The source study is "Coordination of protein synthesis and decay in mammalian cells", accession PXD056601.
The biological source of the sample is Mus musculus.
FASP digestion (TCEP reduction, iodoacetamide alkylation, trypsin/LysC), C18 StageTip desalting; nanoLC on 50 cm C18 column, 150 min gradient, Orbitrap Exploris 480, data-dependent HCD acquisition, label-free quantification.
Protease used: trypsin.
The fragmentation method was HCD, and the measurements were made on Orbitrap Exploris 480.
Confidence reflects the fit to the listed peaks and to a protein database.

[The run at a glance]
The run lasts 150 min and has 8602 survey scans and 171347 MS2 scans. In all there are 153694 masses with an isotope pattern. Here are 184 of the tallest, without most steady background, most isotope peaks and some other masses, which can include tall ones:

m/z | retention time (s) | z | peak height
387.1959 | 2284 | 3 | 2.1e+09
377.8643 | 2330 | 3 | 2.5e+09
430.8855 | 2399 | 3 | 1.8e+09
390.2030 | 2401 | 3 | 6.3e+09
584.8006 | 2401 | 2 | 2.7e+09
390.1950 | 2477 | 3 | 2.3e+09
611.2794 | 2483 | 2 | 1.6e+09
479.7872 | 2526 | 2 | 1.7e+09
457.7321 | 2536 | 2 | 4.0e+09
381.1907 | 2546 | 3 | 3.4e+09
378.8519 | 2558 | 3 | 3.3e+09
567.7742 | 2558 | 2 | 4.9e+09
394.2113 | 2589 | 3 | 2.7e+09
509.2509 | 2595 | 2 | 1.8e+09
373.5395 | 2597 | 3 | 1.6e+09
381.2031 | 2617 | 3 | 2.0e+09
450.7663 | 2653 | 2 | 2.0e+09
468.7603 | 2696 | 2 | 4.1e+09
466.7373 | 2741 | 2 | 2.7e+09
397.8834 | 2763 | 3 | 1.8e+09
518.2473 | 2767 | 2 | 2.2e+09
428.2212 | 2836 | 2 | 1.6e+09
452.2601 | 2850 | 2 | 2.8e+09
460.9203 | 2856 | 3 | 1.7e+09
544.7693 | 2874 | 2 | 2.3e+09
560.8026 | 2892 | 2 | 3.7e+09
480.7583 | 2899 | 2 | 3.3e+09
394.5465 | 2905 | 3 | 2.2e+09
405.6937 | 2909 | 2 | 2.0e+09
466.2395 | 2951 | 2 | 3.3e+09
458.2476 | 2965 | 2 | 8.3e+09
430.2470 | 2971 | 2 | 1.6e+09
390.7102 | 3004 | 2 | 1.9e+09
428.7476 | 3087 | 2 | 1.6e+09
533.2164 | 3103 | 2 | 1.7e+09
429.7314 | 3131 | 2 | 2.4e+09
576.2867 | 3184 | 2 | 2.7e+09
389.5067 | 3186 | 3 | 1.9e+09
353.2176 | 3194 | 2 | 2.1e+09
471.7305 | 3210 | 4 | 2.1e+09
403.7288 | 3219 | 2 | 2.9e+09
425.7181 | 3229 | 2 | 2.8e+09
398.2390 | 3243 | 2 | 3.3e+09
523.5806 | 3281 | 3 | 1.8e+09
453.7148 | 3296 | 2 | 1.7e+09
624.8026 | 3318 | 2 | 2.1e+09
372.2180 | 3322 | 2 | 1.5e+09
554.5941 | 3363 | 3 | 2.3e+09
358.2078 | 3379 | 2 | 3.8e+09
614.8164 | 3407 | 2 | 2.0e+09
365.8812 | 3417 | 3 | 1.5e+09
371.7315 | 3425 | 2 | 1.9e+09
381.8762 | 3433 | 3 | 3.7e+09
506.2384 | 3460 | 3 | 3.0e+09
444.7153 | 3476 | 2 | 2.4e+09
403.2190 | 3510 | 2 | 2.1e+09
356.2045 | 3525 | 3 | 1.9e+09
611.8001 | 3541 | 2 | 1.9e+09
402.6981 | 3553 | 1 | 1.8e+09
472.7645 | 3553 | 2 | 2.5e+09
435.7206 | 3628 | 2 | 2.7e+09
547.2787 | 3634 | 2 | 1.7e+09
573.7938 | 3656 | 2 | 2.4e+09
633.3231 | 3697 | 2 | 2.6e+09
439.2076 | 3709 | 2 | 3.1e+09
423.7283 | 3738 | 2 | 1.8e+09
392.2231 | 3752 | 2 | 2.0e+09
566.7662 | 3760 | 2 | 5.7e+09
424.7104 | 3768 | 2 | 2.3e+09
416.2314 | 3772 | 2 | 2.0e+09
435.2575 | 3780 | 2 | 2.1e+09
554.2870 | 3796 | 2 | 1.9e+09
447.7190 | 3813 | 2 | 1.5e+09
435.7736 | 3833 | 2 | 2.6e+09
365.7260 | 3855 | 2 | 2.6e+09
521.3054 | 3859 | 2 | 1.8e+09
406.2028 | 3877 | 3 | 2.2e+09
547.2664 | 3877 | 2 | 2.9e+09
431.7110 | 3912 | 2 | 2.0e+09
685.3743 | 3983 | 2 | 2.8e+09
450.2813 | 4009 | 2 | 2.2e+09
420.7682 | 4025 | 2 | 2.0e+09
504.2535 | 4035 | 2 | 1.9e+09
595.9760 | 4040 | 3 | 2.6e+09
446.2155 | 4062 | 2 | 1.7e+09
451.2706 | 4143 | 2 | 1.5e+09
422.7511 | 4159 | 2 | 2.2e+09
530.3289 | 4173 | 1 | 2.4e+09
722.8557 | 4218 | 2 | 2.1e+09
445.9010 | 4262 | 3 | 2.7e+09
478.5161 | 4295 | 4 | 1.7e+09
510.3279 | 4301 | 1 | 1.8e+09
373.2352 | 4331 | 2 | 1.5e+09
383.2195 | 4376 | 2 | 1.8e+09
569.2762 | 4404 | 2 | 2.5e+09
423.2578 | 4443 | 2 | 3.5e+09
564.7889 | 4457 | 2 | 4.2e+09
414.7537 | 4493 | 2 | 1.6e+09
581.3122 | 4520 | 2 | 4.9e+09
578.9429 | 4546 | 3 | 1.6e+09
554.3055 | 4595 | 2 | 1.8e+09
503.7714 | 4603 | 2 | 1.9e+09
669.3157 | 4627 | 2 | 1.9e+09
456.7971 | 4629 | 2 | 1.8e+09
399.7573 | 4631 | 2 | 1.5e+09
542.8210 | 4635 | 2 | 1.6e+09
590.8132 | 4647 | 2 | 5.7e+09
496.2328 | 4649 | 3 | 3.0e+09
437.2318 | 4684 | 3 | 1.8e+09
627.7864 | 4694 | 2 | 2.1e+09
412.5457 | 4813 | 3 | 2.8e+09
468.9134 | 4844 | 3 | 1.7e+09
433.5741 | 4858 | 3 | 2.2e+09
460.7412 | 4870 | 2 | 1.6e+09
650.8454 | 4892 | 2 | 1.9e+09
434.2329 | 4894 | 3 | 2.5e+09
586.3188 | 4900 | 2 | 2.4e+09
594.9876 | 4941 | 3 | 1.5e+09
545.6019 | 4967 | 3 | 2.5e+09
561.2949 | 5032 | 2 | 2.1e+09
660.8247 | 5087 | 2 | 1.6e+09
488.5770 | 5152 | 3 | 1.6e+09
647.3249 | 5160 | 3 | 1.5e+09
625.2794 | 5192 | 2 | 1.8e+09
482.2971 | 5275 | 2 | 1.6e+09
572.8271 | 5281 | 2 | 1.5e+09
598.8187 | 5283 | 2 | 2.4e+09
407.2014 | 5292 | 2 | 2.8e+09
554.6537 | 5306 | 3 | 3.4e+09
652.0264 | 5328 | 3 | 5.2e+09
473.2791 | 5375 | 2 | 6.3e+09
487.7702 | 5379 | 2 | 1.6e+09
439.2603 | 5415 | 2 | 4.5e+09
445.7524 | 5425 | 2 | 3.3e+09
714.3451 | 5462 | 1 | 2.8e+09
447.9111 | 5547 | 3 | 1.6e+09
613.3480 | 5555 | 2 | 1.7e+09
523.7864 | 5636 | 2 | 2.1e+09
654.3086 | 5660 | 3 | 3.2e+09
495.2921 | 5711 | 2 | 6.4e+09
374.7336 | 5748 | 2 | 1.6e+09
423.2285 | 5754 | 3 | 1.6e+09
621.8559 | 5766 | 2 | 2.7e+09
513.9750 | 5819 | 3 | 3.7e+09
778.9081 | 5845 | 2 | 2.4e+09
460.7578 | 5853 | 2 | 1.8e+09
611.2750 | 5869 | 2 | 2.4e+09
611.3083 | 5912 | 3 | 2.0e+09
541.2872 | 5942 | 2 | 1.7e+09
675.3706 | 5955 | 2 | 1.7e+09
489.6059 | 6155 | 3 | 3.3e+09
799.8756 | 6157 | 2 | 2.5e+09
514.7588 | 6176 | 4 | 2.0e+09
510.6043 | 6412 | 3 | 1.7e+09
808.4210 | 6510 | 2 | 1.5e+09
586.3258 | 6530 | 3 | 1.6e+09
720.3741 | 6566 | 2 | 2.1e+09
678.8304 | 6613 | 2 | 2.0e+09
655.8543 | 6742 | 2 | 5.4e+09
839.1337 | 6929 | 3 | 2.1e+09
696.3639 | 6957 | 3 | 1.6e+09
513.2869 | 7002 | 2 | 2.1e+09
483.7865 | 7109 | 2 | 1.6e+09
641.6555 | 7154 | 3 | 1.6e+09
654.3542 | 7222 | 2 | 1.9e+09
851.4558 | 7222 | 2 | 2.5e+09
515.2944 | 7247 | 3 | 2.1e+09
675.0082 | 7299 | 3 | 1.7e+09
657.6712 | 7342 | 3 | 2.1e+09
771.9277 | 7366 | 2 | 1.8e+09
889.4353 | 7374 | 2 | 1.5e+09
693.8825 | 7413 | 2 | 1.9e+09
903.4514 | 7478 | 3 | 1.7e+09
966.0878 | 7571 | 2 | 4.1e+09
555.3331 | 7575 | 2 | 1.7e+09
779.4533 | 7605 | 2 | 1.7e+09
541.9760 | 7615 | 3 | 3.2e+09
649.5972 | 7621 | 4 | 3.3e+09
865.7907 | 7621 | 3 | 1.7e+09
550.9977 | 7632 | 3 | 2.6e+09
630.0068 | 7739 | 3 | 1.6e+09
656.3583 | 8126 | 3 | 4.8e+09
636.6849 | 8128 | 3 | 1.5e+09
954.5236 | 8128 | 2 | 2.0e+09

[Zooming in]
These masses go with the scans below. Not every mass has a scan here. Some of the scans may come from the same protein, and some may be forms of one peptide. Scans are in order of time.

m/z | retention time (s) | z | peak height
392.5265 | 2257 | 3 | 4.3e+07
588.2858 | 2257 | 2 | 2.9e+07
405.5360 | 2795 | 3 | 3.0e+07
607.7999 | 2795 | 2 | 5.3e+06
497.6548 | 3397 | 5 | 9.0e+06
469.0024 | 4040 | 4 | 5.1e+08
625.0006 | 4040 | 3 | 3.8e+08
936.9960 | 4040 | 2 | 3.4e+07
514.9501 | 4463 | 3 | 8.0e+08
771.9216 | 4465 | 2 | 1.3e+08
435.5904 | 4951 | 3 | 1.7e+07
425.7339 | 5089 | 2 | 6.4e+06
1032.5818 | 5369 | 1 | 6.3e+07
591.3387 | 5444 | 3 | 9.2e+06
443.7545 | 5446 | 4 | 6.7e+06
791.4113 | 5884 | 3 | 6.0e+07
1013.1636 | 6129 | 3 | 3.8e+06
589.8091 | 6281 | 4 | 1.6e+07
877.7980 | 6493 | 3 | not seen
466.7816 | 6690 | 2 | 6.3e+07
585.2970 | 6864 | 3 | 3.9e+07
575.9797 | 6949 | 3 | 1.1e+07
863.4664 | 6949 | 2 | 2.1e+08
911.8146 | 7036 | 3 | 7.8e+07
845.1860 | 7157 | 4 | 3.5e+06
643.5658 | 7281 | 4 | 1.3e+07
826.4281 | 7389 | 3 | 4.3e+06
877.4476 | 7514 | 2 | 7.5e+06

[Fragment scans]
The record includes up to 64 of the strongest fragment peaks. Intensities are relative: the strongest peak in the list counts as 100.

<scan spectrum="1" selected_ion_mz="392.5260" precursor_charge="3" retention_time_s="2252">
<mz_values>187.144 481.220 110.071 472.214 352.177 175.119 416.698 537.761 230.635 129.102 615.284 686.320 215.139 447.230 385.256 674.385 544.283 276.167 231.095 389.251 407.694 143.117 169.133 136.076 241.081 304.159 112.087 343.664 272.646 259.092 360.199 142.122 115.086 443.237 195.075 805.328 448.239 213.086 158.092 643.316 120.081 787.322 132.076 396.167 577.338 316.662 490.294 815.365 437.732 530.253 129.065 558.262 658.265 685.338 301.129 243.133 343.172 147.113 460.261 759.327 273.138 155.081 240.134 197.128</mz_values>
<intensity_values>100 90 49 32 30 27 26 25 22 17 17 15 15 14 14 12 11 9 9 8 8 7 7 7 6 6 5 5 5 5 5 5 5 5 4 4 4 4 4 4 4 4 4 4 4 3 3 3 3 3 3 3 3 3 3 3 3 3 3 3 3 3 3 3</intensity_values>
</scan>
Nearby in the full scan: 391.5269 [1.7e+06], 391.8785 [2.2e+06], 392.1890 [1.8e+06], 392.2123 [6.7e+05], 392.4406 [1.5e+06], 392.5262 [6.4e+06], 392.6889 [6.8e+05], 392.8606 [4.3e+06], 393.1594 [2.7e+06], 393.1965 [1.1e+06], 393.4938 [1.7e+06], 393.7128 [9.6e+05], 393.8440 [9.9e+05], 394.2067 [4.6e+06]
Ranking:
1. TLEEAGDRER (confident, 99%)
Explained peaks: R-17 immonium (112.087) | int AG (129.065) | y1-17 (158.092) | y1 (175.119) | a2 (187.144) | b2-18 (197.128) | b2 (215.139) | y3^2 (230.635) | int EE-28 (231.095) | int EE-18 (241.081) | int LE (243.133) | int EE (259.092) | y2 (304.159) | y5^2 (316.662) | y6-18^2 (343.172) | y6-17^2 (343.664) | y6^2 (352.177) | y7-18^2 (407.694) | y7^2 (416.698) | y3-17 (443.237) | y3 (460.261) | y8-18^2 (472.214) | y8^2 (481.220) | y9^2 (537.761) | y4-17 (558.262) | y5-17 (615.284) | y6-18 (685.338) | y6-17 (686.320) | y7-17 (815.365)

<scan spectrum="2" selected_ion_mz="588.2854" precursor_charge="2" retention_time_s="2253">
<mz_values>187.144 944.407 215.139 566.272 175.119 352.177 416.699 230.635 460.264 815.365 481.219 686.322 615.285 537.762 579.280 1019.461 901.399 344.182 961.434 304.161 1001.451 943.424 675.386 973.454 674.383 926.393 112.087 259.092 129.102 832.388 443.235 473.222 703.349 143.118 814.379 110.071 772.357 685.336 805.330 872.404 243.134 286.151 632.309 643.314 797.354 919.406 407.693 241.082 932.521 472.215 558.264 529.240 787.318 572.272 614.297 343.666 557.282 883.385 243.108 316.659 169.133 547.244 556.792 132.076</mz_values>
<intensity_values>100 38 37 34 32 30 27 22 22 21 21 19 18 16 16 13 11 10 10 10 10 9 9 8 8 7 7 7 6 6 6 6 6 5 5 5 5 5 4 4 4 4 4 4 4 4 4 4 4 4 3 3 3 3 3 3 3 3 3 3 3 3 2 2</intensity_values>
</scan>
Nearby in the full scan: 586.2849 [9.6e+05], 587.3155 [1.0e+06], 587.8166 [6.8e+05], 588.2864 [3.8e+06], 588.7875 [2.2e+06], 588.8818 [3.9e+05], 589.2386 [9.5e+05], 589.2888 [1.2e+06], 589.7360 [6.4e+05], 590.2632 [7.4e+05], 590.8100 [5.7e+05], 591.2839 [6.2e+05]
The same neutral mass as scan 1, in a different charge state and at about the same time. Recurring here: that scan's y1, y2, y3, y5^2, y6^2, y7^2, y8^2 and y9^2.
Ranking:
1. TLEEAGDRER (confident, 99%)
Explained peaks: R-17 immonium (112.087) | y1 (175.119) | a2 (187.144) | b2 (215.139) | int EE-18 (241.082) | int LE (243.134) | int EE (259.092) | y2-18 (286.151) | y2 (304.161) | y5^2 (316.659) | y6-17^2 (343.666) | b3 (344.182) | y6^2 (352.177) | y7-18^2 (407.693) | y7^2 (416.699) | y3-17 (443.235) | y3 (460.264) | y8-18^2 (472.215) | b4 (473.222) | y8^2 (481.219) | y9^2 (537.762) | y4-18 (557.282) | y4-17 (558.264) | prec-18^2 (579.280) | y5-18 (614.297) | y5-17 (615.285) | y5 (632.309) | y6-18 (685.336) | y6-17 (686.322) | y6 (703.349) | y7-18 (814.379) | y7-17 (815.365) | y7 (832.388) | b8 (872.404) | y8-18 (943.424) | y8-17 (944.407) | y8 (961.434) | a9 (973.454) | b9 (1001.451)

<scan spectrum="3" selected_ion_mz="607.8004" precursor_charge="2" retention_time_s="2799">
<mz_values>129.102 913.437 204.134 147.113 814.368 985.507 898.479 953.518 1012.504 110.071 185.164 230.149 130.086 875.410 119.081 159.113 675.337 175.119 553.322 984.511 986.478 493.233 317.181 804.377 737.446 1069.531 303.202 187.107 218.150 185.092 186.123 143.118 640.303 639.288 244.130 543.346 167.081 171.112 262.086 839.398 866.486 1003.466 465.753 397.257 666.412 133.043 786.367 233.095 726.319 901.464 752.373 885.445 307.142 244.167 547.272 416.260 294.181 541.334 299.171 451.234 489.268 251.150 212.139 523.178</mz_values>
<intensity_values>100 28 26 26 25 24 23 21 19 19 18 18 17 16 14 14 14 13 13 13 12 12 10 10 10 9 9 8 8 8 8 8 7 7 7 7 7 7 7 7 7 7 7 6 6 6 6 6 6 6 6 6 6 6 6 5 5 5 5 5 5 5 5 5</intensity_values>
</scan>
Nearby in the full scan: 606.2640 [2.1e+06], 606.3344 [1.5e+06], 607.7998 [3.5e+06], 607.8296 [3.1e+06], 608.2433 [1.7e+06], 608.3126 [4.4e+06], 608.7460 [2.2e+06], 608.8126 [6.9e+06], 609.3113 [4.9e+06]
Ranking:
1. TC[Carbamidomethyl]SEAIHQLR (fairly confident, 90%)
Explained peaks: H immonium (110.071) | C(cam) immonium (133.043) | y1 (175.119) | b2 (262.086) | y3 (416.260) | y4 (553.322) | y5 (666.412) | y6 (737.446) | y7 (866.486) | y8 (953.518)
Likely interfering peptide: IVQAEGEAEAAK/2 at m/z 608.31, with y1 (147.113) | y2 (218.150) | y5 (489.268) | y8 (804.377) | y9 (875.410) | y10 (1003.466)

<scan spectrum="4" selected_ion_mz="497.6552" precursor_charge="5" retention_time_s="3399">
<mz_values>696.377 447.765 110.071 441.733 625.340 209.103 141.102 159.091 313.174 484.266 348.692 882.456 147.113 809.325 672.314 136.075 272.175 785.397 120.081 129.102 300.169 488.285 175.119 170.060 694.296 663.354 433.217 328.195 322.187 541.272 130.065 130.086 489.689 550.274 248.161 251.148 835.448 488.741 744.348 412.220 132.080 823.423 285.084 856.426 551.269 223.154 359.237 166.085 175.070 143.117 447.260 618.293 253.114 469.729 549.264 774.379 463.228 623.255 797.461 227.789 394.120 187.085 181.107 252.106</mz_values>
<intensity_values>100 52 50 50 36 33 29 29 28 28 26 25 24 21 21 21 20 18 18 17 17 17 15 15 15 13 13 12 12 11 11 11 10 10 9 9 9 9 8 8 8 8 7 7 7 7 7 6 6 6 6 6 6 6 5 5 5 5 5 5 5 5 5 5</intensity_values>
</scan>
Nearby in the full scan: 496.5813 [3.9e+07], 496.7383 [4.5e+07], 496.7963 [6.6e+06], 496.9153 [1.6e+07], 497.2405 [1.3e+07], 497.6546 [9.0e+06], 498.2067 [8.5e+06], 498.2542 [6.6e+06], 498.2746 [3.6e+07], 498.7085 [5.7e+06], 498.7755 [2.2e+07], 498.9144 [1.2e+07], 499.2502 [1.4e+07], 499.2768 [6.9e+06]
Ranking:
1. QQQHLLQSPVSHHEPESPHLR (tentative, 45%)
Explained peaks: H immonium (110.071) | y1 (175.119) | b4-17^2 (253.114) | y9^2 (551.269) | b5-17 (618.293) | y7 (835.448)

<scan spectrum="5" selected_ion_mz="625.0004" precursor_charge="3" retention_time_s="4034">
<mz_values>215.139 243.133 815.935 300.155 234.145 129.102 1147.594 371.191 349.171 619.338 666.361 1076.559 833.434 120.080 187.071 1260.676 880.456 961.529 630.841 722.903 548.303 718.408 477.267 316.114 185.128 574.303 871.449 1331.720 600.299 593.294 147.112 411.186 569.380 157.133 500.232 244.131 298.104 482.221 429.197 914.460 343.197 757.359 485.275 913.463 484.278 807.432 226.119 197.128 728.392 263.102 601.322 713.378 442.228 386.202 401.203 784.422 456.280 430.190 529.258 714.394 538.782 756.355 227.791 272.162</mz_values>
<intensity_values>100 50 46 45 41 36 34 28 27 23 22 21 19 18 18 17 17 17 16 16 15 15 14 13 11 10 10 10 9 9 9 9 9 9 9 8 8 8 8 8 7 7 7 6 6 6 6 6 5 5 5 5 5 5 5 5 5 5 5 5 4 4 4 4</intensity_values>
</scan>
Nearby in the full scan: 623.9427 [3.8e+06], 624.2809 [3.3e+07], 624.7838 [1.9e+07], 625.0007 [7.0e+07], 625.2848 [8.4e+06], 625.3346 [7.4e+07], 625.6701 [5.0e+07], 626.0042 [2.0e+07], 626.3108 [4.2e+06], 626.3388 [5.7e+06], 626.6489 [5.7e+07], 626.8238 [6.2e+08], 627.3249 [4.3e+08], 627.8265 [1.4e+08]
Ranking:
1. LEGELALADKDVAAKDSK (confident, 99%)
Explained peaks: y1-18 (129.102) | y1 (147.112) | int LA-28 (157.133) | int LA (185.128) | int EG (187.071) | a2 (215.139) | y2 (234.145) | b2 (243.133) | int DK (244.131) | a3 (272.162) | int EGE-18 (298.104) | b3 (300.155) | int EGE (316.114) | int KDV (343.197) | y3 (349.171) | int GELA (371.191) | int AAKD (386.202) | a4 (401.203) | b4-18 (411.186) | b4 (429.197) | int ADKD (430.190) | y4 (477.267) | y10^2 (538.782) | y5 (548.303) | y11^2 (574.303) | y6 (619.338) | y12^2 (630.841) | y13^2 (666.361) | y14-17^2 (714.394) | y7 (718.408) | y14^2 (722.903) | y16^2 (815.935) | y8 (833.434) | y17-18^2 (871.449) | y17^2 (880.456) | y9 (961.529) | y10 (1076.559) | y11 (1147.594) | y12 (1260.676) | y13 (1331.720)

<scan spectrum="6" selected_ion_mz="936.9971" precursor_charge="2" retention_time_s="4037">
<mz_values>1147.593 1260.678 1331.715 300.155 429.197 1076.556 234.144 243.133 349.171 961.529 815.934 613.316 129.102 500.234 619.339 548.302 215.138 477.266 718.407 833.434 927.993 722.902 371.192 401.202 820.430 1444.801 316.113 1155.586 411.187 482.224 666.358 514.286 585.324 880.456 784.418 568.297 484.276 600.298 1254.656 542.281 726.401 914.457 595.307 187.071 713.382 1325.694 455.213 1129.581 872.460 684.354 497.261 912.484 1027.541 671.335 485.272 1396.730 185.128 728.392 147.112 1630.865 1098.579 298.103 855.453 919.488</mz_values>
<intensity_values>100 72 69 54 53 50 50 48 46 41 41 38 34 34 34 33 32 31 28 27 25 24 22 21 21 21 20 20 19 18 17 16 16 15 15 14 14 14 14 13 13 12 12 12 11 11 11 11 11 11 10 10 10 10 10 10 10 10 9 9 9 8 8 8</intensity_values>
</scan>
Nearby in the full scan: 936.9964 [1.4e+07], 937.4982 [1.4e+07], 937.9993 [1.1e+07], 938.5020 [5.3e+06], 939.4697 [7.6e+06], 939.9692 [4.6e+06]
The same neutral mass as scan 5, in a different charge state and at about the same time. Shared peaks include scan 5's y10, y11, y12, y13, y13^2, y14^2, y16^2 and y17^2.
Ranking:
1. LEGELALADKDVAAKDSK (confident, 99%)
Explained peaks: y1-18 (129.102) | y1 (147.112) | int LA (185.128) | int EG (187.071) | a2 (215.138) | y2 (234.144) | b2 (243.133) | int EGE-18 (298.103) | b3 (300.155) | int EGE (316.113) | y3 (349.171) | int GELA (371.192) | a4 (401.202) | b4-18 (411.187) | b4 (429.197) | y4 (477.266) | a5 (514.286) | b5 (542.281) | y5 (548.302) | a6 (585.324) | b6-18 (595.307) | b6 (613.316) | y6 (619.339) | y13^2 (666.358) | y7 (718.407) | y14^2 (722.902) | b7 (726.401) | y16^2 (815.934) | b16^2 (820.430) | y8 (833.434) | y17^2 (880.456) | prec-18^2 (927.993) | y9 (961.529) | y10 (1076.556) | y11-18 (1129.581) | y11 (1147.593) | b11 (1155.586) | b12 (1254.656) | y12 (1260.678) | b13 (1325.694) | y13 (1331.715) | b14 (1396.730) | y14 (1444.801) | y16 (1630.865)

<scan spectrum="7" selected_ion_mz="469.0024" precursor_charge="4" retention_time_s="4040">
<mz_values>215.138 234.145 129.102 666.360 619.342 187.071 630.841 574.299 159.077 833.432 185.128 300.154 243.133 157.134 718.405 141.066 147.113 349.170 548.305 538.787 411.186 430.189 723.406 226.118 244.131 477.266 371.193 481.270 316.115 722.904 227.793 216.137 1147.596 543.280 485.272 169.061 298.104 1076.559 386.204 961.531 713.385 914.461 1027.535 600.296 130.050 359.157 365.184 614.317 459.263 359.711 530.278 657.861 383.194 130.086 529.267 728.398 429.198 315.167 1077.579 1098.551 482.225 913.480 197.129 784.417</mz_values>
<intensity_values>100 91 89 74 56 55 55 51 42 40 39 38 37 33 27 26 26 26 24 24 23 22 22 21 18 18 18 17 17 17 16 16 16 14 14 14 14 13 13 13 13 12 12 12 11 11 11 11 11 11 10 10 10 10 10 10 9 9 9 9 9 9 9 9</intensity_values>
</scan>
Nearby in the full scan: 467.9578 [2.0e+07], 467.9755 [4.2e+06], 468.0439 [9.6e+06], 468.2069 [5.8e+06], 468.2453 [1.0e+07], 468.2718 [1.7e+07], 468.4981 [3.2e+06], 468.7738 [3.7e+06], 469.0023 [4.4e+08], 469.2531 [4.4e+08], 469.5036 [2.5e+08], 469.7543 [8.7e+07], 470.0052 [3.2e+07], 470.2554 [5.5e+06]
The same neutral mass as scan 6, in a different charge state and at about the same time. The peaks in common include scan 6's y6, y7, y8, y9, y10, y11, y13^2 and y14^2.
Ranking:
1. LEGELALADKDVAAKDSK (confident, 99%)
Explained peaks: y1-18 (129.102) | y1-17 (130.086) | y1 (147.113) | int LA-28 (157.134) | int EG-28 (159.077) | int EG-18 (169.061) | int LA (185.128) | int EG (187.071) | a2 (215.138) | y2-18 (216.137) | y2 (234.145) | b2 (243.133) | int DK (244.131) | int EGE-18 (298.104) | b3 (300.154) | int ADK (315.167) | int EGE (316.115) | y3 (349.170) | int DKD (359.157) | y7^2 (359.711) | int GELA (371.193) | int AAKD (386.204) | b4-18 (411.186) | b4 (429.198) | y4-18 (459.263) | y4 (477.266) | y9^2 (481.270) | y10-17^2 (530.278) | y10^2 (538.787) | y5 (548.305) | y11^2 (574.299) | y6 (619.342) | y12^2 (630.841) | y13^2 (666.360) | y7 (718.405) | y14^2 (722.904) | y14^2 isotope (723.406) | y8 (833.432) | y9 (961.531) | y10 (1076.559) | y11 (1147.596)

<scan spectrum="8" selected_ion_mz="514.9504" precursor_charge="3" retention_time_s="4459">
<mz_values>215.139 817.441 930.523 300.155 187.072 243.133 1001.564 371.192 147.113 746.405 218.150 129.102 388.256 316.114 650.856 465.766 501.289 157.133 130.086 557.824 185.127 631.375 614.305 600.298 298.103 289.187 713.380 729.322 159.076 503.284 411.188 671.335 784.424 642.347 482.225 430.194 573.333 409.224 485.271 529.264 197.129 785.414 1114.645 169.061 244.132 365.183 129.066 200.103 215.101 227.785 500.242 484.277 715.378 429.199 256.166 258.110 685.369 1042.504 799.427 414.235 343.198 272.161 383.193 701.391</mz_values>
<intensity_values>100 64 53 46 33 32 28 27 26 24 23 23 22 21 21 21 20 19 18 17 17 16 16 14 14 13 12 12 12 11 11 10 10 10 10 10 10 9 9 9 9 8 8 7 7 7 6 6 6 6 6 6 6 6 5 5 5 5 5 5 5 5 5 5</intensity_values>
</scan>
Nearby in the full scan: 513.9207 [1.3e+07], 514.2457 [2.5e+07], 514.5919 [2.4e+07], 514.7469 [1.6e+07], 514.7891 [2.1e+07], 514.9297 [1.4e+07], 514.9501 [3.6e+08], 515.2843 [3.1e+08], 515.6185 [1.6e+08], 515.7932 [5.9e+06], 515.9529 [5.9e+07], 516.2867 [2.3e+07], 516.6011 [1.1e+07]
Compared with scan 5, this peptide measures about 330.15 Da lighter. The peaks in common include scan 5's b2, b3, b4 and y1. Moved by the same mass: that scan's y5 to 218.150 (y2 here), y6 to 289.187 (y3 here), y7 to 388.256 (y4 here), y8 to 503.284 (y5 here), y9 to 631.375 (y6 here).
Ranking:
1. LEGELALADKDVAAK (confident, 99%)
Explained peaks: y1-18 (129.102) | y1-17 (130.086) | y1 (147.113) | int LA-28 (157.133) | int EG-28 (159.076) | int EG-18 (169.061) | int LA (185.127) | int EG (187.072) | int DV (215.101) | a2 (215.139) | y2 (218.150) | b2 (243.133) | int ALA (256.166) | a3 (272.161) | y3 (289.187) | int EGE-18 (298.103) | b3 (300.155) | int EGE (316.114) | int KDV (343.198) | int GELA (371.192) | y4 (388.256) | y8^2 (409.224) | b4-18 (411.188) | int KDVA (414.235) | b4 (429.199) | int ADKD (430.194) | y9^2 (465.766) | y5-18 (485.271) | y10^2 (501.289) | y5 (503.284) | y11^2 (557.824) | y6 (631.375) | y13-17^2 (642.347) | y13^2 (650.856) | y14^2 (715.378) | y7 (746.405) | y8-18 (799.427) | y8 (817.441) | y9 (930.523) | y10 (1001.564) | y11 (1114.645)

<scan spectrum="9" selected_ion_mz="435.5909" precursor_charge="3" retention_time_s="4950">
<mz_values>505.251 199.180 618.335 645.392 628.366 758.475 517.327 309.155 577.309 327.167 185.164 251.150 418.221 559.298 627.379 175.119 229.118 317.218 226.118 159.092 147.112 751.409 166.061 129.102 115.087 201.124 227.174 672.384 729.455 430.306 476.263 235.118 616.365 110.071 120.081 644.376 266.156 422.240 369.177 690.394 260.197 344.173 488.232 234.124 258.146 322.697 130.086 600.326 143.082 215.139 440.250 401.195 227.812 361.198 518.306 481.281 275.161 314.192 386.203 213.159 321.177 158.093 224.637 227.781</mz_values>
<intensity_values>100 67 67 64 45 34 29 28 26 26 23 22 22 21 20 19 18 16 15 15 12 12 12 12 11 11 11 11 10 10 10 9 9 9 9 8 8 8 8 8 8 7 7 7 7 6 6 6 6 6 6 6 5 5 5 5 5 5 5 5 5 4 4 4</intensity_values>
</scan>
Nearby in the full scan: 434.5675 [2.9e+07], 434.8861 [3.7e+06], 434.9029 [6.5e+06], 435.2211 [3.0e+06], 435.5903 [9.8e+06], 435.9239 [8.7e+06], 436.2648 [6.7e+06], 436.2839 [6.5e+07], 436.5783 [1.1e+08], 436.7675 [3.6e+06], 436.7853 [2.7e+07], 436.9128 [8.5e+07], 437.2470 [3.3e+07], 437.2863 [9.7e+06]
Ranking:
1. LVVELPHPVSSK (fairly confident, 90%)
Explained peaks: H immonium (110.071) | y1-18 (129.102) | y1-17 (130.086) | y1 (147.112) | a2 (185.164) | b2 (213.159) | y3 (321.177) | y7 (751.409)

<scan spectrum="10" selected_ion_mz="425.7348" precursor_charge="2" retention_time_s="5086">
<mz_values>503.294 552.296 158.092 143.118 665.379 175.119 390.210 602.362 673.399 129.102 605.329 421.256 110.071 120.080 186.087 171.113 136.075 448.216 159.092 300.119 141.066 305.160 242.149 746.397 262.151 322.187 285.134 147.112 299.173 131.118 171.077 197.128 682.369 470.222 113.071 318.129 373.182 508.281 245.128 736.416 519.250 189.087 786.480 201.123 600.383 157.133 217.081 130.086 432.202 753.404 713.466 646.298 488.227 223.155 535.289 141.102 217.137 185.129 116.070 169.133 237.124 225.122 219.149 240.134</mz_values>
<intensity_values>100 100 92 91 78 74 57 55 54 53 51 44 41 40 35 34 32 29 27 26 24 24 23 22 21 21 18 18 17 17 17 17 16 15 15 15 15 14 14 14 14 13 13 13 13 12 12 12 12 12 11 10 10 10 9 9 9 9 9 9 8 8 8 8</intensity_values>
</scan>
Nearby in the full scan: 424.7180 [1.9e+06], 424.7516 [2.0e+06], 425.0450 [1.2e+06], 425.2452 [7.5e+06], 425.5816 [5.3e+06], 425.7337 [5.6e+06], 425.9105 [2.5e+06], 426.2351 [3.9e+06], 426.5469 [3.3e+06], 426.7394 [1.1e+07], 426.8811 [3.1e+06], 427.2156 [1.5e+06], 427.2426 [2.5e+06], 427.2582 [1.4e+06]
Ranking:
1. NALMVFR (confident, 99%)
Explained peaks: F immonium (120.080) | a2 (158.092) | y1 (175.119) | b2 (186.087) | b3 (299.173) | y2-17 (305.160) | y2 (322.187) | y3 (421.256) | y4 (552.296) | y5 (665.379) | y6 (736.416)
Likely interfering peptide: AVTSEIAVLQSR/3 at m/z 425.24, with b2 (171.113) | y2 (262.151) | y3 (390.210) | y4 (503.294) | y5 (602.362) | y6 (673.399) | y7 (786.480)

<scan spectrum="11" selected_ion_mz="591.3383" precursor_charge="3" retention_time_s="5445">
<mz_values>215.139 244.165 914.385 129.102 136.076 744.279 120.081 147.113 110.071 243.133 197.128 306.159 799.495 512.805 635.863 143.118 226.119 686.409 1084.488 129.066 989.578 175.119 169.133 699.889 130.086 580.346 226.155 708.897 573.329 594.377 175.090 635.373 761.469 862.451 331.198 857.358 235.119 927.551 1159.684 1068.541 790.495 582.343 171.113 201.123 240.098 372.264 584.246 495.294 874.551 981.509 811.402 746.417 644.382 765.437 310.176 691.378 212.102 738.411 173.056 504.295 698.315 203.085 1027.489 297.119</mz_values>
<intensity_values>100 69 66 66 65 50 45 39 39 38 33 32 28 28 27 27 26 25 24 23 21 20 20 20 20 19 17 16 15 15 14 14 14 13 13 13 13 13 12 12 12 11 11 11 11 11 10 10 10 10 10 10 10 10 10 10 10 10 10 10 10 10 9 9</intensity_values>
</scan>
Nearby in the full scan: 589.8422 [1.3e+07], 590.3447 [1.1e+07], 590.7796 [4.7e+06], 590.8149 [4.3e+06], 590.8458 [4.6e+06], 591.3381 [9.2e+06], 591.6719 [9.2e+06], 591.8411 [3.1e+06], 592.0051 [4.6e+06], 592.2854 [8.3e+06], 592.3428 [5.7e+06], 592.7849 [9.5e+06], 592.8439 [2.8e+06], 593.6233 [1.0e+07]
Ranking:
1. EIIEQGIDLFNKKPK (confident, 99%)
Explained peaks: F immonium (120.081) | y1-18 (129.102) | y1-17 (130.086) | y1 (147.113) | a2 (215.139) | y2-18 (226.155) | b2 (243.133) | y2 (244.165) | y3 (372.264) | y8^2 (495.294) | y10^2 (580.346) | y11-18^2 (635.373) | y11-17^2 (635.863) | y11^2 (644.382) | y12-18^2 (699.889) | y12^2 (708.897) | y6 (761.469) | y13^2 (765.437) | y7 (874.551) | y8 (989.578) | y10 (1159.684)
Likely interfering peptide: VGLGIC[Carbamidomethyl]YDMR/2 at m/z 592.28, with y1 (175.119) | y2 (306.159) | y4 (584.246) | y5 (744.279) | y7 (914.385) | y9 (1084.488)

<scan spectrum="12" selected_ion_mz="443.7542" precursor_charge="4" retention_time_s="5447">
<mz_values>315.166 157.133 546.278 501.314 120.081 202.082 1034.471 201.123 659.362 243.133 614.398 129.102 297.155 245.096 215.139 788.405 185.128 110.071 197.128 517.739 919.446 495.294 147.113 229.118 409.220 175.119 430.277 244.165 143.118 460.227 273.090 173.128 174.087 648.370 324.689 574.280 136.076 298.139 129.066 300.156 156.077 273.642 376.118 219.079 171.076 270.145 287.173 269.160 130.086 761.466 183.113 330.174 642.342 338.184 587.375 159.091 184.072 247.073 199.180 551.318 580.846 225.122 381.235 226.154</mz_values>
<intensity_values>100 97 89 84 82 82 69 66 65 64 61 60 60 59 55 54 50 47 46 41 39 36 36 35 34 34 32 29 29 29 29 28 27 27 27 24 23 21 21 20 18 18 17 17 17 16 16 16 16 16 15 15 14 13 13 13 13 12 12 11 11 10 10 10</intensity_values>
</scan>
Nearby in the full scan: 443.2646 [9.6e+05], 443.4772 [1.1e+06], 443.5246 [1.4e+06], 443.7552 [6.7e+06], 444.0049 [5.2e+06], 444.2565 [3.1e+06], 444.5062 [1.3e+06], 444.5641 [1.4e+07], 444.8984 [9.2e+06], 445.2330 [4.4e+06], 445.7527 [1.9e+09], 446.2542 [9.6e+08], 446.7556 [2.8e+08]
The same neutral mass as scan 11, in a different charge state and at about the same time. The peaks in common include that scan's b2, y1, y2, y6 and y8^2.
Ranking:
1. EIIEQGIDLFNKKPK (fairly confident, 90%)
Explained peaks: F immonium (120.081) | y1-18 (129.102) | y1-17 (130.086) | y1 (147.113) | a2 (215.139) | b2-18 (225.122) | y2-18 (226.154) | b2 (243.133) | y2 (244.165) | y6^2 (381.235) | y8^2 (495.294) | y5 (614.398) | y6 (761.466)
Likely interfering peptide: LALDMEIHAYR/3 at m/z 444.56, with y1 (175.119) | b2 (185.128) | y2 (338.184) | y3 (409.220) | y4 (546.278) | y5 (659.362) | y6 (788.405) | y7 (919.446) | y8 (1034.471)

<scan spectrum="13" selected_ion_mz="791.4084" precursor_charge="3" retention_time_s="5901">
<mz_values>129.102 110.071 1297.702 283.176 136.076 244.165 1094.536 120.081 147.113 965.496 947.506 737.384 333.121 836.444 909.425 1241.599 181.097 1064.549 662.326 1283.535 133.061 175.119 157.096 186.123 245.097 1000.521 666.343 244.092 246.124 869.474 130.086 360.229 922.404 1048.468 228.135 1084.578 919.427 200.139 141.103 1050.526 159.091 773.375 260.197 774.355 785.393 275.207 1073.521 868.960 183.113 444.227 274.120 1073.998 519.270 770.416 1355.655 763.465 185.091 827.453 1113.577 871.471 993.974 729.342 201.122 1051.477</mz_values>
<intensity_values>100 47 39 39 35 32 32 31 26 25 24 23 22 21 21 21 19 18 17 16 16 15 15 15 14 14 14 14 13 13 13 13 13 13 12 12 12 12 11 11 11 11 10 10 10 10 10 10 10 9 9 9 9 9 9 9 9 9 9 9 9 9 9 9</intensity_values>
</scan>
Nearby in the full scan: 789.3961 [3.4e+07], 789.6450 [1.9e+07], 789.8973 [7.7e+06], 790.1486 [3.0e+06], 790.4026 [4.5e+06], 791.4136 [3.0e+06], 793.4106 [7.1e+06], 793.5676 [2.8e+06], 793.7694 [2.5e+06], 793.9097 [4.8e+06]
Ranking:
1. M[Oxidation]PSFGVSAPGKPSLEASLEVGAPK (fairly confident, 90%)
Explained peaks: F immonium (120.081) | y1-18 (129.102) | y1-17 (130.086) | y1 (147.113) | b2-64 (181.097) | int VGA (228.135) | y2 (244.165) | b2 (245.097) | int PGK (283.176) | prec-18^3 (785.393) | y18^2 (869.474) | y9 (871.471) | y20^2 (947.506) | y10 (1000.521) | y22^2 (1064.549) | b23^2 (1113.577) | b13-18 (1241.599) | y13 (1297.702) | b14-17 (1355.655)

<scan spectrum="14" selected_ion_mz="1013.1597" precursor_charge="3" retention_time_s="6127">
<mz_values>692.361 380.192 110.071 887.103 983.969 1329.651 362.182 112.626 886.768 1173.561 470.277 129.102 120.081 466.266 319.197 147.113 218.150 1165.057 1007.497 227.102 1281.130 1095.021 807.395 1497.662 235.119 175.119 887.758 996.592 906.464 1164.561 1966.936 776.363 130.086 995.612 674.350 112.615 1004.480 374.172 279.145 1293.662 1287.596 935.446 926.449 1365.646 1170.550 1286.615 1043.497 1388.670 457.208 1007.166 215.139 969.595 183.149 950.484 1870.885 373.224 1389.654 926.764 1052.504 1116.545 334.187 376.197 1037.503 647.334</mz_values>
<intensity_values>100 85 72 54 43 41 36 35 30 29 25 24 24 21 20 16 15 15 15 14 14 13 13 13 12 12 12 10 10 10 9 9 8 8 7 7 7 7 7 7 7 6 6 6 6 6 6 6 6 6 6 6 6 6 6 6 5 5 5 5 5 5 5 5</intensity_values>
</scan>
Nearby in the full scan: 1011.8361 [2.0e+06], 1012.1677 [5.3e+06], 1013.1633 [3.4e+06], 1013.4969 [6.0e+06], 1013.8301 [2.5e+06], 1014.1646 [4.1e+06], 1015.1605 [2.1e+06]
Ranking:
1. EIHPPFKPATGRPEDTFYFDPEFTAK (fairly confident, 90%)
Explained peaks: H immonium (110.071) | F immonium (120.081) | y1-18 (129.102) | y1-17 (130.086) | y1 (147.113) | a2 (215.139) | y2 (218.150) | int PE (227.102) | int HP (235.119) | y3 (319.197) | b3-18 (362.182) | int PFK (373.224) | int PEF (374.172) | b3 (380.192) | y4 (466.266) | int PPFK (470.277) | y6-18 (674.350) | y6 (692.361) | y7 (807.395) | y23^3 (886.768) | y23^3 isotope (887.103) | prec-18^3 (1007.166) | prec-17^3 (1007.497) | y19^2 (1095.021) | b20-18^2 (1164.561) | b20-17^2 (1165.057) | b20^2 (1173.561) | y22^2 (1281.130) | b22^2 (1286.615) | y23^2 (1329.651) | y11 (1365.646) | y24-17^2 (1389.654)

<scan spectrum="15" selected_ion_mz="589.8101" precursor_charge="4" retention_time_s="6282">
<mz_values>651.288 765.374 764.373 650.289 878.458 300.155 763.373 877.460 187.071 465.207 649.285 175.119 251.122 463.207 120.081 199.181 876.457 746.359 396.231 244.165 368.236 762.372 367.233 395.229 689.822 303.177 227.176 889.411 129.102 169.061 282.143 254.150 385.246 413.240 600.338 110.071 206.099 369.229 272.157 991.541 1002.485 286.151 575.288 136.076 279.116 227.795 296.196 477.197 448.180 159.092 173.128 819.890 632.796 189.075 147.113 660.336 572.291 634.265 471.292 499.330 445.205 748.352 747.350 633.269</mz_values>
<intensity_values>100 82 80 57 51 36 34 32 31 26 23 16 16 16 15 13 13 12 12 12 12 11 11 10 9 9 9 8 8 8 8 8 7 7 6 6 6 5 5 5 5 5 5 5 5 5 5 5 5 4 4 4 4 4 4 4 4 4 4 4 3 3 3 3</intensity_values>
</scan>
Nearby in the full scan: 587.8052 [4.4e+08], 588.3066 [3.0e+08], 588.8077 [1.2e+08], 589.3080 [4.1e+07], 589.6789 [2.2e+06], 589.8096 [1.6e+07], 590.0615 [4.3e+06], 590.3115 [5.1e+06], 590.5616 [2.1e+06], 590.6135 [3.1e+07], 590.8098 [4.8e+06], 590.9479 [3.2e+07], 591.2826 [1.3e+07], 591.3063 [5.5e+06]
Ranking:
1. MPSFGVSAPGKPSLEASLEVGAPK (tentative, 60%)
Explained peaks: F immonium (120.081) | y1-18 (129.102) | y1 (147.113) | y2 (244.165) | b4 (463.207) | y5 (471.292) | y6 (600.338)

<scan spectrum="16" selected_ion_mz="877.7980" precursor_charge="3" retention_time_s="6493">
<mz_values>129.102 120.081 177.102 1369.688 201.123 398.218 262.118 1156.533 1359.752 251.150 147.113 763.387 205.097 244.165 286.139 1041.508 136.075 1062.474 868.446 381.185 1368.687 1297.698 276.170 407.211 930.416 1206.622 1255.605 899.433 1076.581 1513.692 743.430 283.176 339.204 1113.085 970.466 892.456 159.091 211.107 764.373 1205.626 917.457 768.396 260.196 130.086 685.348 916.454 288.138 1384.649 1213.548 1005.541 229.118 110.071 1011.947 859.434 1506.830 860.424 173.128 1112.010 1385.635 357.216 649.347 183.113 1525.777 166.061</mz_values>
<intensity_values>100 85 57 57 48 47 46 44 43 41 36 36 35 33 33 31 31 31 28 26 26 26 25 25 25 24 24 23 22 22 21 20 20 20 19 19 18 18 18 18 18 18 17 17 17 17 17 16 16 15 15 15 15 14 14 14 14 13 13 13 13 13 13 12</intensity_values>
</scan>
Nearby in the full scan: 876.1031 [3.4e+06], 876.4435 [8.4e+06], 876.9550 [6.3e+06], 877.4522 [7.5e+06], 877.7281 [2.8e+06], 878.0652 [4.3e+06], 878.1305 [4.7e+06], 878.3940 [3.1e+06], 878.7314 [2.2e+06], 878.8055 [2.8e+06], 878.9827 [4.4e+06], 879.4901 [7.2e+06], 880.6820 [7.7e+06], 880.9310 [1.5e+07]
Compared with scan 13, the neutral mass is about 259.17 Da heavier. Shared peaks include scan 13's y1, y2 and y13.
Ranking:
1. FKMPSFGVSAPGKPSLEASLEVGAPK (tentative, 60%)
Explained peaks: F immonium (120.081) | y1-18 (129.102) | y1-17 (130.086) | y1 (147.113) | y2 (244.165) | b2 (276.170) | y7^2 (357.216) | b3 (407.211) | y13^2 (649.347) | y23^2 (1113.085) | y13 (1297.698)

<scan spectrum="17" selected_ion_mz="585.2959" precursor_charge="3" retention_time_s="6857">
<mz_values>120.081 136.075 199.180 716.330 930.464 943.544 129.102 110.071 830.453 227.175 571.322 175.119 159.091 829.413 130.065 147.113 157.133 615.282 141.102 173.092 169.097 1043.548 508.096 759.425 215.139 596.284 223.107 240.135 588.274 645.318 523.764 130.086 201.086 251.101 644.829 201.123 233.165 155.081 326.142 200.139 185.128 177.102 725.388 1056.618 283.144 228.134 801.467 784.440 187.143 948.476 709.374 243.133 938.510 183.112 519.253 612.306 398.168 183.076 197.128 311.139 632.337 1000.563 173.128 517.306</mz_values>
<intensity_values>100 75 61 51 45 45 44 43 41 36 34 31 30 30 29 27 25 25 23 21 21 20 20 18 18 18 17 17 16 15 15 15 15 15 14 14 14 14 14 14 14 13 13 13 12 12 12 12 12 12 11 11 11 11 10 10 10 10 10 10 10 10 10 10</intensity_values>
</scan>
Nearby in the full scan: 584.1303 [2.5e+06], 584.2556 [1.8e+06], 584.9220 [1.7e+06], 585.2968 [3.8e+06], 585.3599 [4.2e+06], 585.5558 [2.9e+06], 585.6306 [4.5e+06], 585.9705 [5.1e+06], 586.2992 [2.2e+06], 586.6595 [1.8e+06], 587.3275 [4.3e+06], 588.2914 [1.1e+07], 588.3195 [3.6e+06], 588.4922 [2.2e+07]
Ranking:
1. EALSYFLTLTSESHR (confident, 99%)
Explained peaks: H immonium (110.071) | F immonium (120.081) | Y immonium (136.075) | a2 (173.092) | y1 (175.119) | b2-18 (183.076) | b2 (201.086) | int SYF (398.168) | y5 (615.282) | y6 (716.330) | y7 (829.413) | y8 (930.464) | y9 (1043.548)

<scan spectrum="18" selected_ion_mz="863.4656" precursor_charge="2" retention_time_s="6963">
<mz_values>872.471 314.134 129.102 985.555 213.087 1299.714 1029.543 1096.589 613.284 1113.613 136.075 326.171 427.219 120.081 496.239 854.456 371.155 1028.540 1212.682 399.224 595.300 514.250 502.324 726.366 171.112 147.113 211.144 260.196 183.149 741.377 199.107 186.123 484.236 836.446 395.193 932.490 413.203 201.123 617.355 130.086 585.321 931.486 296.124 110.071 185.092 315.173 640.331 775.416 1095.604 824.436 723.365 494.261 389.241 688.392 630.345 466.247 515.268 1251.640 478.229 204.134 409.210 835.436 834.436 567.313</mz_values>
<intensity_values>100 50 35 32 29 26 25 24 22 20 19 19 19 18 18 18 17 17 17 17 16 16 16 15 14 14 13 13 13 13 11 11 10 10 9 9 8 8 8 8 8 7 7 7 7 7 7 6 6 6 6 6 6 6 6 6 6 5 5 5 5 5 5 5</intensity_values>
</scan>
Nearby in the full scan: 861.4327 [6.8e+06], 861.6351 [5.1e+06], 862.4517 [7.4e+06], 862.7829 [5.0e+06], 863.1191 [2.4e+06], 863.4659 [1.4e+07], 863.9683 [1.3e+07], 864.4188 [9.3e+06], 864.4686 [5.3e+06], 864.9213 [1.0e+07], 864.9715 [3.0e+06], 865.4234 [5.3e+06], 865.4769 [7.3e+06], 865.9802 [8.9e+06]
Ranking:
1. TPDLSVQLPSADLELK (confident, 99%)
Explained peaks: y1-18 (129.102) | y1-17 (130.086) | y1 (147.113) | a2 (171.112) | int LP-28 (183.149) | int PS (185.092) | b2 (199.107) | int LS (201.123) | int LP (211.144) | int PD (213.087) | y2 (260.196) | b3-18 (296.124) | b3 (314.134) | int PDL (326.171) | int PSAD (371.155) | y3 (389.241) | a4 (399.224) | b4-18 (409.210) | int PDLS (413.203) | b4 (427.219) | int PSADL (484.236) | b5-18 (496.239) | y4 (502.324) | b5 (514.250) | int PSADLE (613.284) | y5 (617.355) | int PDLSVQ (640.331) | y6 (688.392) | b7-18 (723.365) | b7 (741.377) | y7 (775.416) | b8-18 (836.446) | b8 (854.456) | y8 (872.471) | y9 (985.555) | y10-18 (1095.604) | y10-17 (1096.589) | y10 (1113.613) | y11 (1212.682) | y12 (1299.714)

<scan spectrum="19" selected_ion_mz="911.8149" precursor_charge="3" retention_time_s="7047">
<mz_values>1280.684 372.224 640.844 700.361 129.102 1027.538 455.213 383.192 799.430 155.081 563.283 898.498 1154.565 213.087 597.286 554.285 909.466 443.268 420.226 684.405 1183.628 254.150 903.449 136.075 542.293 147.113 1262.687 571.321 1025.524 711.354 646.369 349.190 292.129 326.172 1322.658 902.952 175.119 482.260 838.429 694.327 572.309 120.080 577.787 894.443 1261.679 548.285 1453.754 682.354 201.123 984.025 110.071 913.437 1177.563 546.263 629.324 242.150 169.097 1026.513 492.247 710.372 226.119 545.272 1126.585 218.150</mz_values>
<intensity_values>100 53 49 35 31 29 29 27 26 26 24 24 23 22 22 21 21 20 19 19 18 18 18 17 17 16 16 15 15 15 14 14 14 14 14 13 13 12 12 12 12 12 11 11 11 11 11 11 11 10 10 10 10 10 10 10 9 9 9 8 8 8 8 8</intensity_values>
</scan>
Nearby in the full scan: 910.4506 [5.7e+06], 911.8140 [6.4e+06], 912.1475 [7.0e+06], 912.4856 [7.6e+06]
Ranking:
1. GAKGEVSAPDLEVSLPGVEVDIQAPGAK (confident, 99%)
Explained peaks: b3-18^2 (120.080) | y1-18 (129.102) | y1 (147.113) | int PG (155.081) | int AP (169.097) | y2-17 (201.123) | int PD (213.087) | y2 (218.150) | int APG (226.119) | int IQ (242.150) | int PGV (254.150) | int PDL (326.172) | y4 (372.224) | int PGVE (383.192) | int PDLE (455.213) | int PGVEV (482.260) | b6 (542.293) | int PDLEV (554.285) | y6 (571.321) | b12^2 (577.787) | int PGVEVD (597.286) | b7 (629.324) | y13^2 (640.844) | b8-18 (682.354) | y7 (684.405) | b8 (700.361) | y8 (799.430) | y9 (898.498) | b19-18^2 (909.466) | b11 (1025.524) | y10 (1027.538) | b12 (1154.565) | y12 (1183.628) | y13 (1280.684) | b14-18 (1322.658) | b15 (1453.754)

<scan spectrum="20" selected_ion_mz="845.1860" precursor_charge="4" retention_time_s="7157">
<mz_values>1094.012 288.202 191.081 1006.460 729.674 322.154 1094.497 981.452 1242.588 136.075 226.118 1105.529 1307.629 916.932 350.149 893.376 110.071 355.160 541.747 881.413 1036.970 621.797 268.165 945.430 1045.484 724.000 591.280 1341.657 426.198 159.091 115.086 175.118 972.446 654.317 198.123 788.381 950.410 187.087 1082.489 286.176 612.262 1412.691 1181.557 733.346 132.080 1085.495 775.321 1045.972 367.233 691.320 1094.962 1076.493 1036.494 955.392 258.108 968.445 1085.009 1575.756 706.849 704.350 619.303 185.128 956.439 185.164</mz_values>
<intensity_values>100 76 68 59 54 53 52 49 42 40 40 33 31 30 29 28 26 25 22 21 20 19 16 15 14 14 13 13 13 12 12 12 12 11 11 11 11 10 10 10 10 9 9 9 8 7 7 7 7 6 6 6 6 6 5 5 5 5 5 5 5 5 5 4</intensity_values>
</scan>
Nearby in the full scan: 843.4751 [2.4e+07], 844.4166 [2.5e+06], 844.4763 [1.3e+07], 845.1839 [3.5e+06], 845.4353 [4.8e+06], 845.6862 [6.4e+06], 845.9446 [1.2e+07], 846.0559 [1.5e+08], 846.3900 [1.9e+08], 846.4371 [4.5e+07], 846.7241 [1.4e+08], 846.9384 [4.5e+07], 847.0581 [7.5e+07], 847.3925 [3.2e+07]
Ranking: no reliable match

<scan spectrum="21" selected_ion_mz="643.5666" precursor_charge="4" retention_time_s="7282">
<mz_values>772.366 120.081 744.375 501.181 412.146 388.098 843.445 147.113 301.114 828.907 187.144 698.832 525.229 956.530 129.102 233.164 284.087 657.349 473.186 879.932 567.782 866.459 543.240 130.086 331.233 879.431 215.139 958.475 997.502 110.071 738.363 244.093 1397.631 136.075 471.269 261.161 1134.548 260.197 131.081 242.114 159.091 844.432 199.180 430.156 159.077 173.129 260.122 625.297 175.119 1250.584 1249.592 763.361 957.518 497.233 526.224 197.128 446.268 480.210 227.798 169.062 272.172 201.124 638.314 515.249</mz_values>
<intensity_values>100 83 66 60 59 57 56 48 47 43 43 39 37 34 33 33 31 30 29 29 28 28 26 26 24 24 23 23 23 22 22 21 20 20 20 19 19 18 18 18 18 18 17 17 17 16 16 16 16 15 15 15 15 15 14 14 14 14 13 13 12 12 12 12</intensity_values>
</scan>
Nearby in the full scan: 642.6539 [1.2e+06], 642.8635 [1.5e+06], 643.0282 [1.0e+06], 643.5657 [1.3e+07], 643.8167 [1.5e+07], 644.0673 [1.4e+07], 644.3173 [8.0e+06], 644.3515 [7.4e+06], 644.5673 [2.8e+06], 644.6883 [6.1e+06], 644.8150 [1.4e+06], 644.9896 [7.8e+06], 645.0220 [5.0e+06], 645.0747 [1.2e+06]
Ranking:
1. EGDQLLSATIFFDHMKYEDALK (confident, 99%)
Explained peaks: H immonium (110.071) | F immonium (120.081) | y1-18 (129.102) | y1-17 (130.086) | Y immonium (136.075) | y1 (147.113) | a2 (159.077) | b2-18 (169.062) | int LS-28 (173.129) | int TI-28 (187.144) | int TI-18 (197.128) | int LS (201.124) | int TI (215.139) | int SAT-18 (242.114) | int DQ (244.093) | int SAT (260.122) | y2 (260.197) | b3-18 (284.087) | int GDQ (301.114) | y3 (331.233) | b4-18 (412.146) | b4 (430.156) | y12^3 (515.249) | b5-18 (525.229) | b5 (543.240) | y9^2 (567.782) | y10^2 (625.297) | b6-18 (638.314) | y11^2 (698.832) | y6 (738.363) | y12-18^2 (763.361) | y12^2 (772.366) | y13^2 (828.907) | y7 (866.459) | y14^2 (879.431) | y14^2 isotope (879.932) | y16^2 (958.475) | y8 (997.502) | y9 (1134.548) | y10 (1249.592)
Likely interfering peptide: FLTTTPNSLLVSWQAPR/3 at m/z 644.35, with y1 (175.119) | b2 (261.161) | y2 (272.172) | y4 (471.269) | y5 (657.349) | y6 (744.375) | y7 (843.445) | y8 (956.530)

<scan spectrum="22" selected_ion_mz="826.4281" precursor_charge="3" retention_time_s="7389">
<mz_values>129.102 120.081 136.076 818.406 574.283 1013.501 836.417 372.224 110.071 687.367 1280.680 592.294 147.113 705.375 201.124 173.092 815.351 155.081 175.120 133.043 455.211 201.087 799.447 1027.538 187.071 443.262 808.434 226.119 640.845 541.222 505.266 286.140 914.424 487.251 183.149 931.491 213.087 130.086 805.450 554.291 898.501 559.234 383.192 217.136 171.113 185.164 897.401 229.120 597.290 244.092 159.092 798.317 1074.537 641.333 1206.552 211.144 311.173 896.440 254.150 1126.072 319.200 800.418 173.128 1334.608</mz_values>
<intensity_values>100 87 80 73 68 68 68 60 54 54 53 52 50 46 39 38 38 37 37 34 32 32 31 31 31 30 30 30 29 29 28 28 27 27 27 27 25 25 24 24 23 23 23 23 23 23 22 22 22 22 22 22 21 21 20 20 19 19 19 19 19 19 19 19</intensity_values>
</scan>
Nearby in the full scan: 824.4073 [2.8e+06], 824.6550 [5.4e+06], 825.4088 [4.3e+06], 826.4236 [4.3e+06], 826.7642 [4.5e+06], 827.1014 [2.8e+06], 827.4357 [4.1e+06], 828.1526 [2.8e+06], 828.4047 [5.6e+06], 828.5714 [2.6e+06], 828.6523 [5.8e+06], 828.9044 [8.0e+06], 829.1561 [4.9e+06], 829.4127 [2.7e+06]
Compared with scan 19, this peptide measures about 256.16 Da lighter. Shared peaks include scan 19's y1, y4, y9, y10, y13 and y13^2. Moved by the same mass: that scan's b6 to 286.140 (b3 here).
Ranking:
1. GEVSAPDLEVSLPGVEVDIQAPGAK (fairly confident, 85%)
2. GEVSADPLEVSLPGVEVDIQAPGAK (doubtful, 5%)
Explained peaks for the leading candidate: y1-18 (129.102) | y1-17 (130.086) | y1 (147.113) | b2 (187.071) | y2-17 (201.124) | int APG (226.119) | int PGV (254.150) | b3 (286.140) | y4 (372.224) | int PGVE (383.192) | y5 (443.262) | int PDLE (455.211) | y10-18^2 (505.266) | y6-17 (554.291) | int PGVEVD (597.290) | y13^2 (640.845) | y9 (898.501) | y10 (1027.538) | y13 (1280.680)

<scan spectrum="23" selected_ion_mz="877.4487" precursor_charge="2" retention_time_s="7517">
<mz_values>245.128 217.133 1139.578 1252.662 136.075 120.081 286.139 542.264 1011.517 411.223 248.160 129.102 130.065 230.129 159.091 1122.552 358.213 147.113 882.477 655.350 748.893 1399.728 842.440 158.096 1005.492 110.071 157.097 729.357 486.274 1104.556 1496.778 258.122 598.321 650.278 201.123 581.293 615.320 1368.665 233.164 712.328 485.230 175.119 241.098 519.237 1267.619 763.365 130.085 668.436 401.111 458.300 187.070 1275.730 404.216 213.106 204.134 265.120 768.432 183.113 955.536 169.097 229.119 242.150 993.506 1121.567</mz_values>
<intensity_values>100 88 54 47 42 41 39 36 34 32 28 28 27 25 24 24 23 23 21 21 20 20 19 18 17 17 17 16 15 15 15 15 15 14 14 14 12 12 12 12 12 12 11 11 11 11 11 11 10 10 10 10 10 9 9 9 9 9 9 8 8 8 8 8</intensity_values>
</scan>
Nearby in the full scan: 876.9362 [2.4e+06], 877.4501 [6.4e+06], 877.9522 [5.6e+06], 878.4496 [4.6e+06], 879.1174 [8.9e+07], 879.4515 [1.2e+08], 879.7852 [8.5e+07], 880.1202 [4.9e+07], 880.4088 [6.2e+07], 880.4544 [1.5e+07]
Ranking:
1. WAPFIQENLLMYTK (confident, 99%)
Explained peaks: F immonium (120.081) | y1-18 (129.102) | y1-17 (130.085) | Y immonium (136.075) | y1 (147.113) | W immonium (159.091) | int AP (169.097) | int PF-28 (217.133) | a2 (230.129) | int IQ (242.150) | int PF (245.128) | y2 (248.160) | b2 (258.122) | int YT (265.120) | int PFI (358.213) | y3 (411.223) | int PFIQ (486.274) | y4 (542.264) | y5 (655.350) | int PFIQEN (729.357) | y12^2 (748.893) | y6 (768.432) | y7 (882.477) | y8-18 (993.506) | y8 (1011.517) | y9-18 (1121.567) | y9-17 (1122.552) | y9 (1139.578) | y10 (1252.662) | y11 (1399.728) | y12 (1496.778)
Likely interfering peptide: VGEVTYVELLMDAEGK/2 at m/z 876.94, with b2 (157.097) | y2 (204.134) | b3 (286.139) | y4 (404.216) | y5 (519.237) | y6 (650.278) | y7 (763.365) | y9 (1005.492) | y10 (1104.556) | y11 (1267.619) | y12 (1368.665)

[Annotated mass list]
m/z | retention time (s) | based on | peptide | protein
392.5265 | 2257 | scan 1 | TLEEAGDRER | Ahnak2
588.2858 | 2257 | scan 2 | TLEEAGDRER | Ahnak2
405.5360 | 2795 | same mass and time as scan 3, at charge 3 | TC[Carbamidomethyl]SEAIHQLR | Stx18
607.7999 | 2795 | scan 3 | TC[Carbamidomethyl]SEAIHQLR | Stx18
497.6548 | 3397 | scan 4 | QQQHLLQSPVSHHEPESPHLR (only a guess) | Arfgef1, if the peptide is right
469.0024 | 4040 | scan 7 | LEGELALADKDVAAKDSK | Ahnak2
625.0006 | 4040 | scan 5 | LEGELALADKDVAAKDSK | Ahnak2
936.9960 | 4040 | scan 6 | LEGELALADKDVAAKDSK | Ahnak2
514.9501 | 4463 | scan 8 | LEGELALADKDVAAK | Ahnak2
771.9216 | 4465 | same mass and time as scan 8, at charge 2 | LEGELALADKDVAAK | Ahnak2
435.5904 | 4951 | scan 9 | LVVELPHPVSSK | Ptgr3
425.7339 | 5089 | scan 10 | NALMVFR | Smpd4
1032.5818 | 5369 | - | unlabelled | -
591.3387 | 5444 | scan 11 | EIIEQGIDLFNKKPK | Arfgef1
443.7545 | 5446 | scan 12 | EIIEQGIDLFNKKPK | Arfgef1
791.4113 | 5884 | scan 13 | M[Oxidation]PSFGVSAPGKPSLEASLEVGAPK | Ahnak2
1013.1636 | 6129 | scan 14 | EIHPPFKPATGRPEDTFYFDPEFTAK | Rps6ka3
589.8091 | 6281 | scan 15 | MPSFGVSAPGKPSLEASLEVGAPK (uncertain) | Ahnak2, if the peptide is right
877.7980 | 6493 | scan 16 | FKMPSFGVSAPGKPSLEASLEVGAPK (uncertain) | Ahnak2, if the peptide is right
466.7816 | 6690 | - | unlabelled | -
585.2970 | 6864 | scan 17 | EALSYFLTLTSESHR | Arfgef1
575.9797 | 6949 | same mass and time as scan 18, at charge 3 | TPDLSVQLPSADLELK | Ahnak2
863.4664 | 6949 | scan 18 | TPDLSVQLPSADLELK | Ahnak2
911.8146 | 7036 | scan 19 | GAKGEVSAPDLEVSLPGVEVDIQAPGAK | Ahnak2
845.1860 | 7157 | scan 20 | unlabelled | -
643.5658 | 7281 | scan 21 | EGDQLLSATIFFDHMKYEDALK | Ahnak2
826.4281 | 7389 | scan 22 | GEVSAPDLEVSLPGVEVDIQAPGAK | Ahnak2
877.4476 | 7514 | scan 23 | WAPFIQENLLMYTK | Smpd4

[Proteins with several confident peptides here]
- Scans 1, 2, 5, 6, 7, 8, 13, 18, 19, 21 and 22: 8 peptides of AHNAK nucleoprotein 2 (Ahnak2, A0A7N9VR94). These scans cover residues 151-172, 225-234, 501-524, 540-555 and 621-666 of its 3501 residues. Scans 15 and 16 may belong here too.
- Scans 10 and 23: 2 peptides of Sphingomyelin phosphodiesterase 4 (Smpd4, Q6ZPR5). These scans cover residues 429-442 and 461-467 of its 823 residues.
- Scans 11, 12 and 17: 2 peptides of Brefeldin A-inhibited guanine nucleotide-exchange protein 1 (Arfgef1, G3X9K3). These scans cover residues 697-711 and 1757-1771 of its 1846 residues. Scan 4 may belong here too.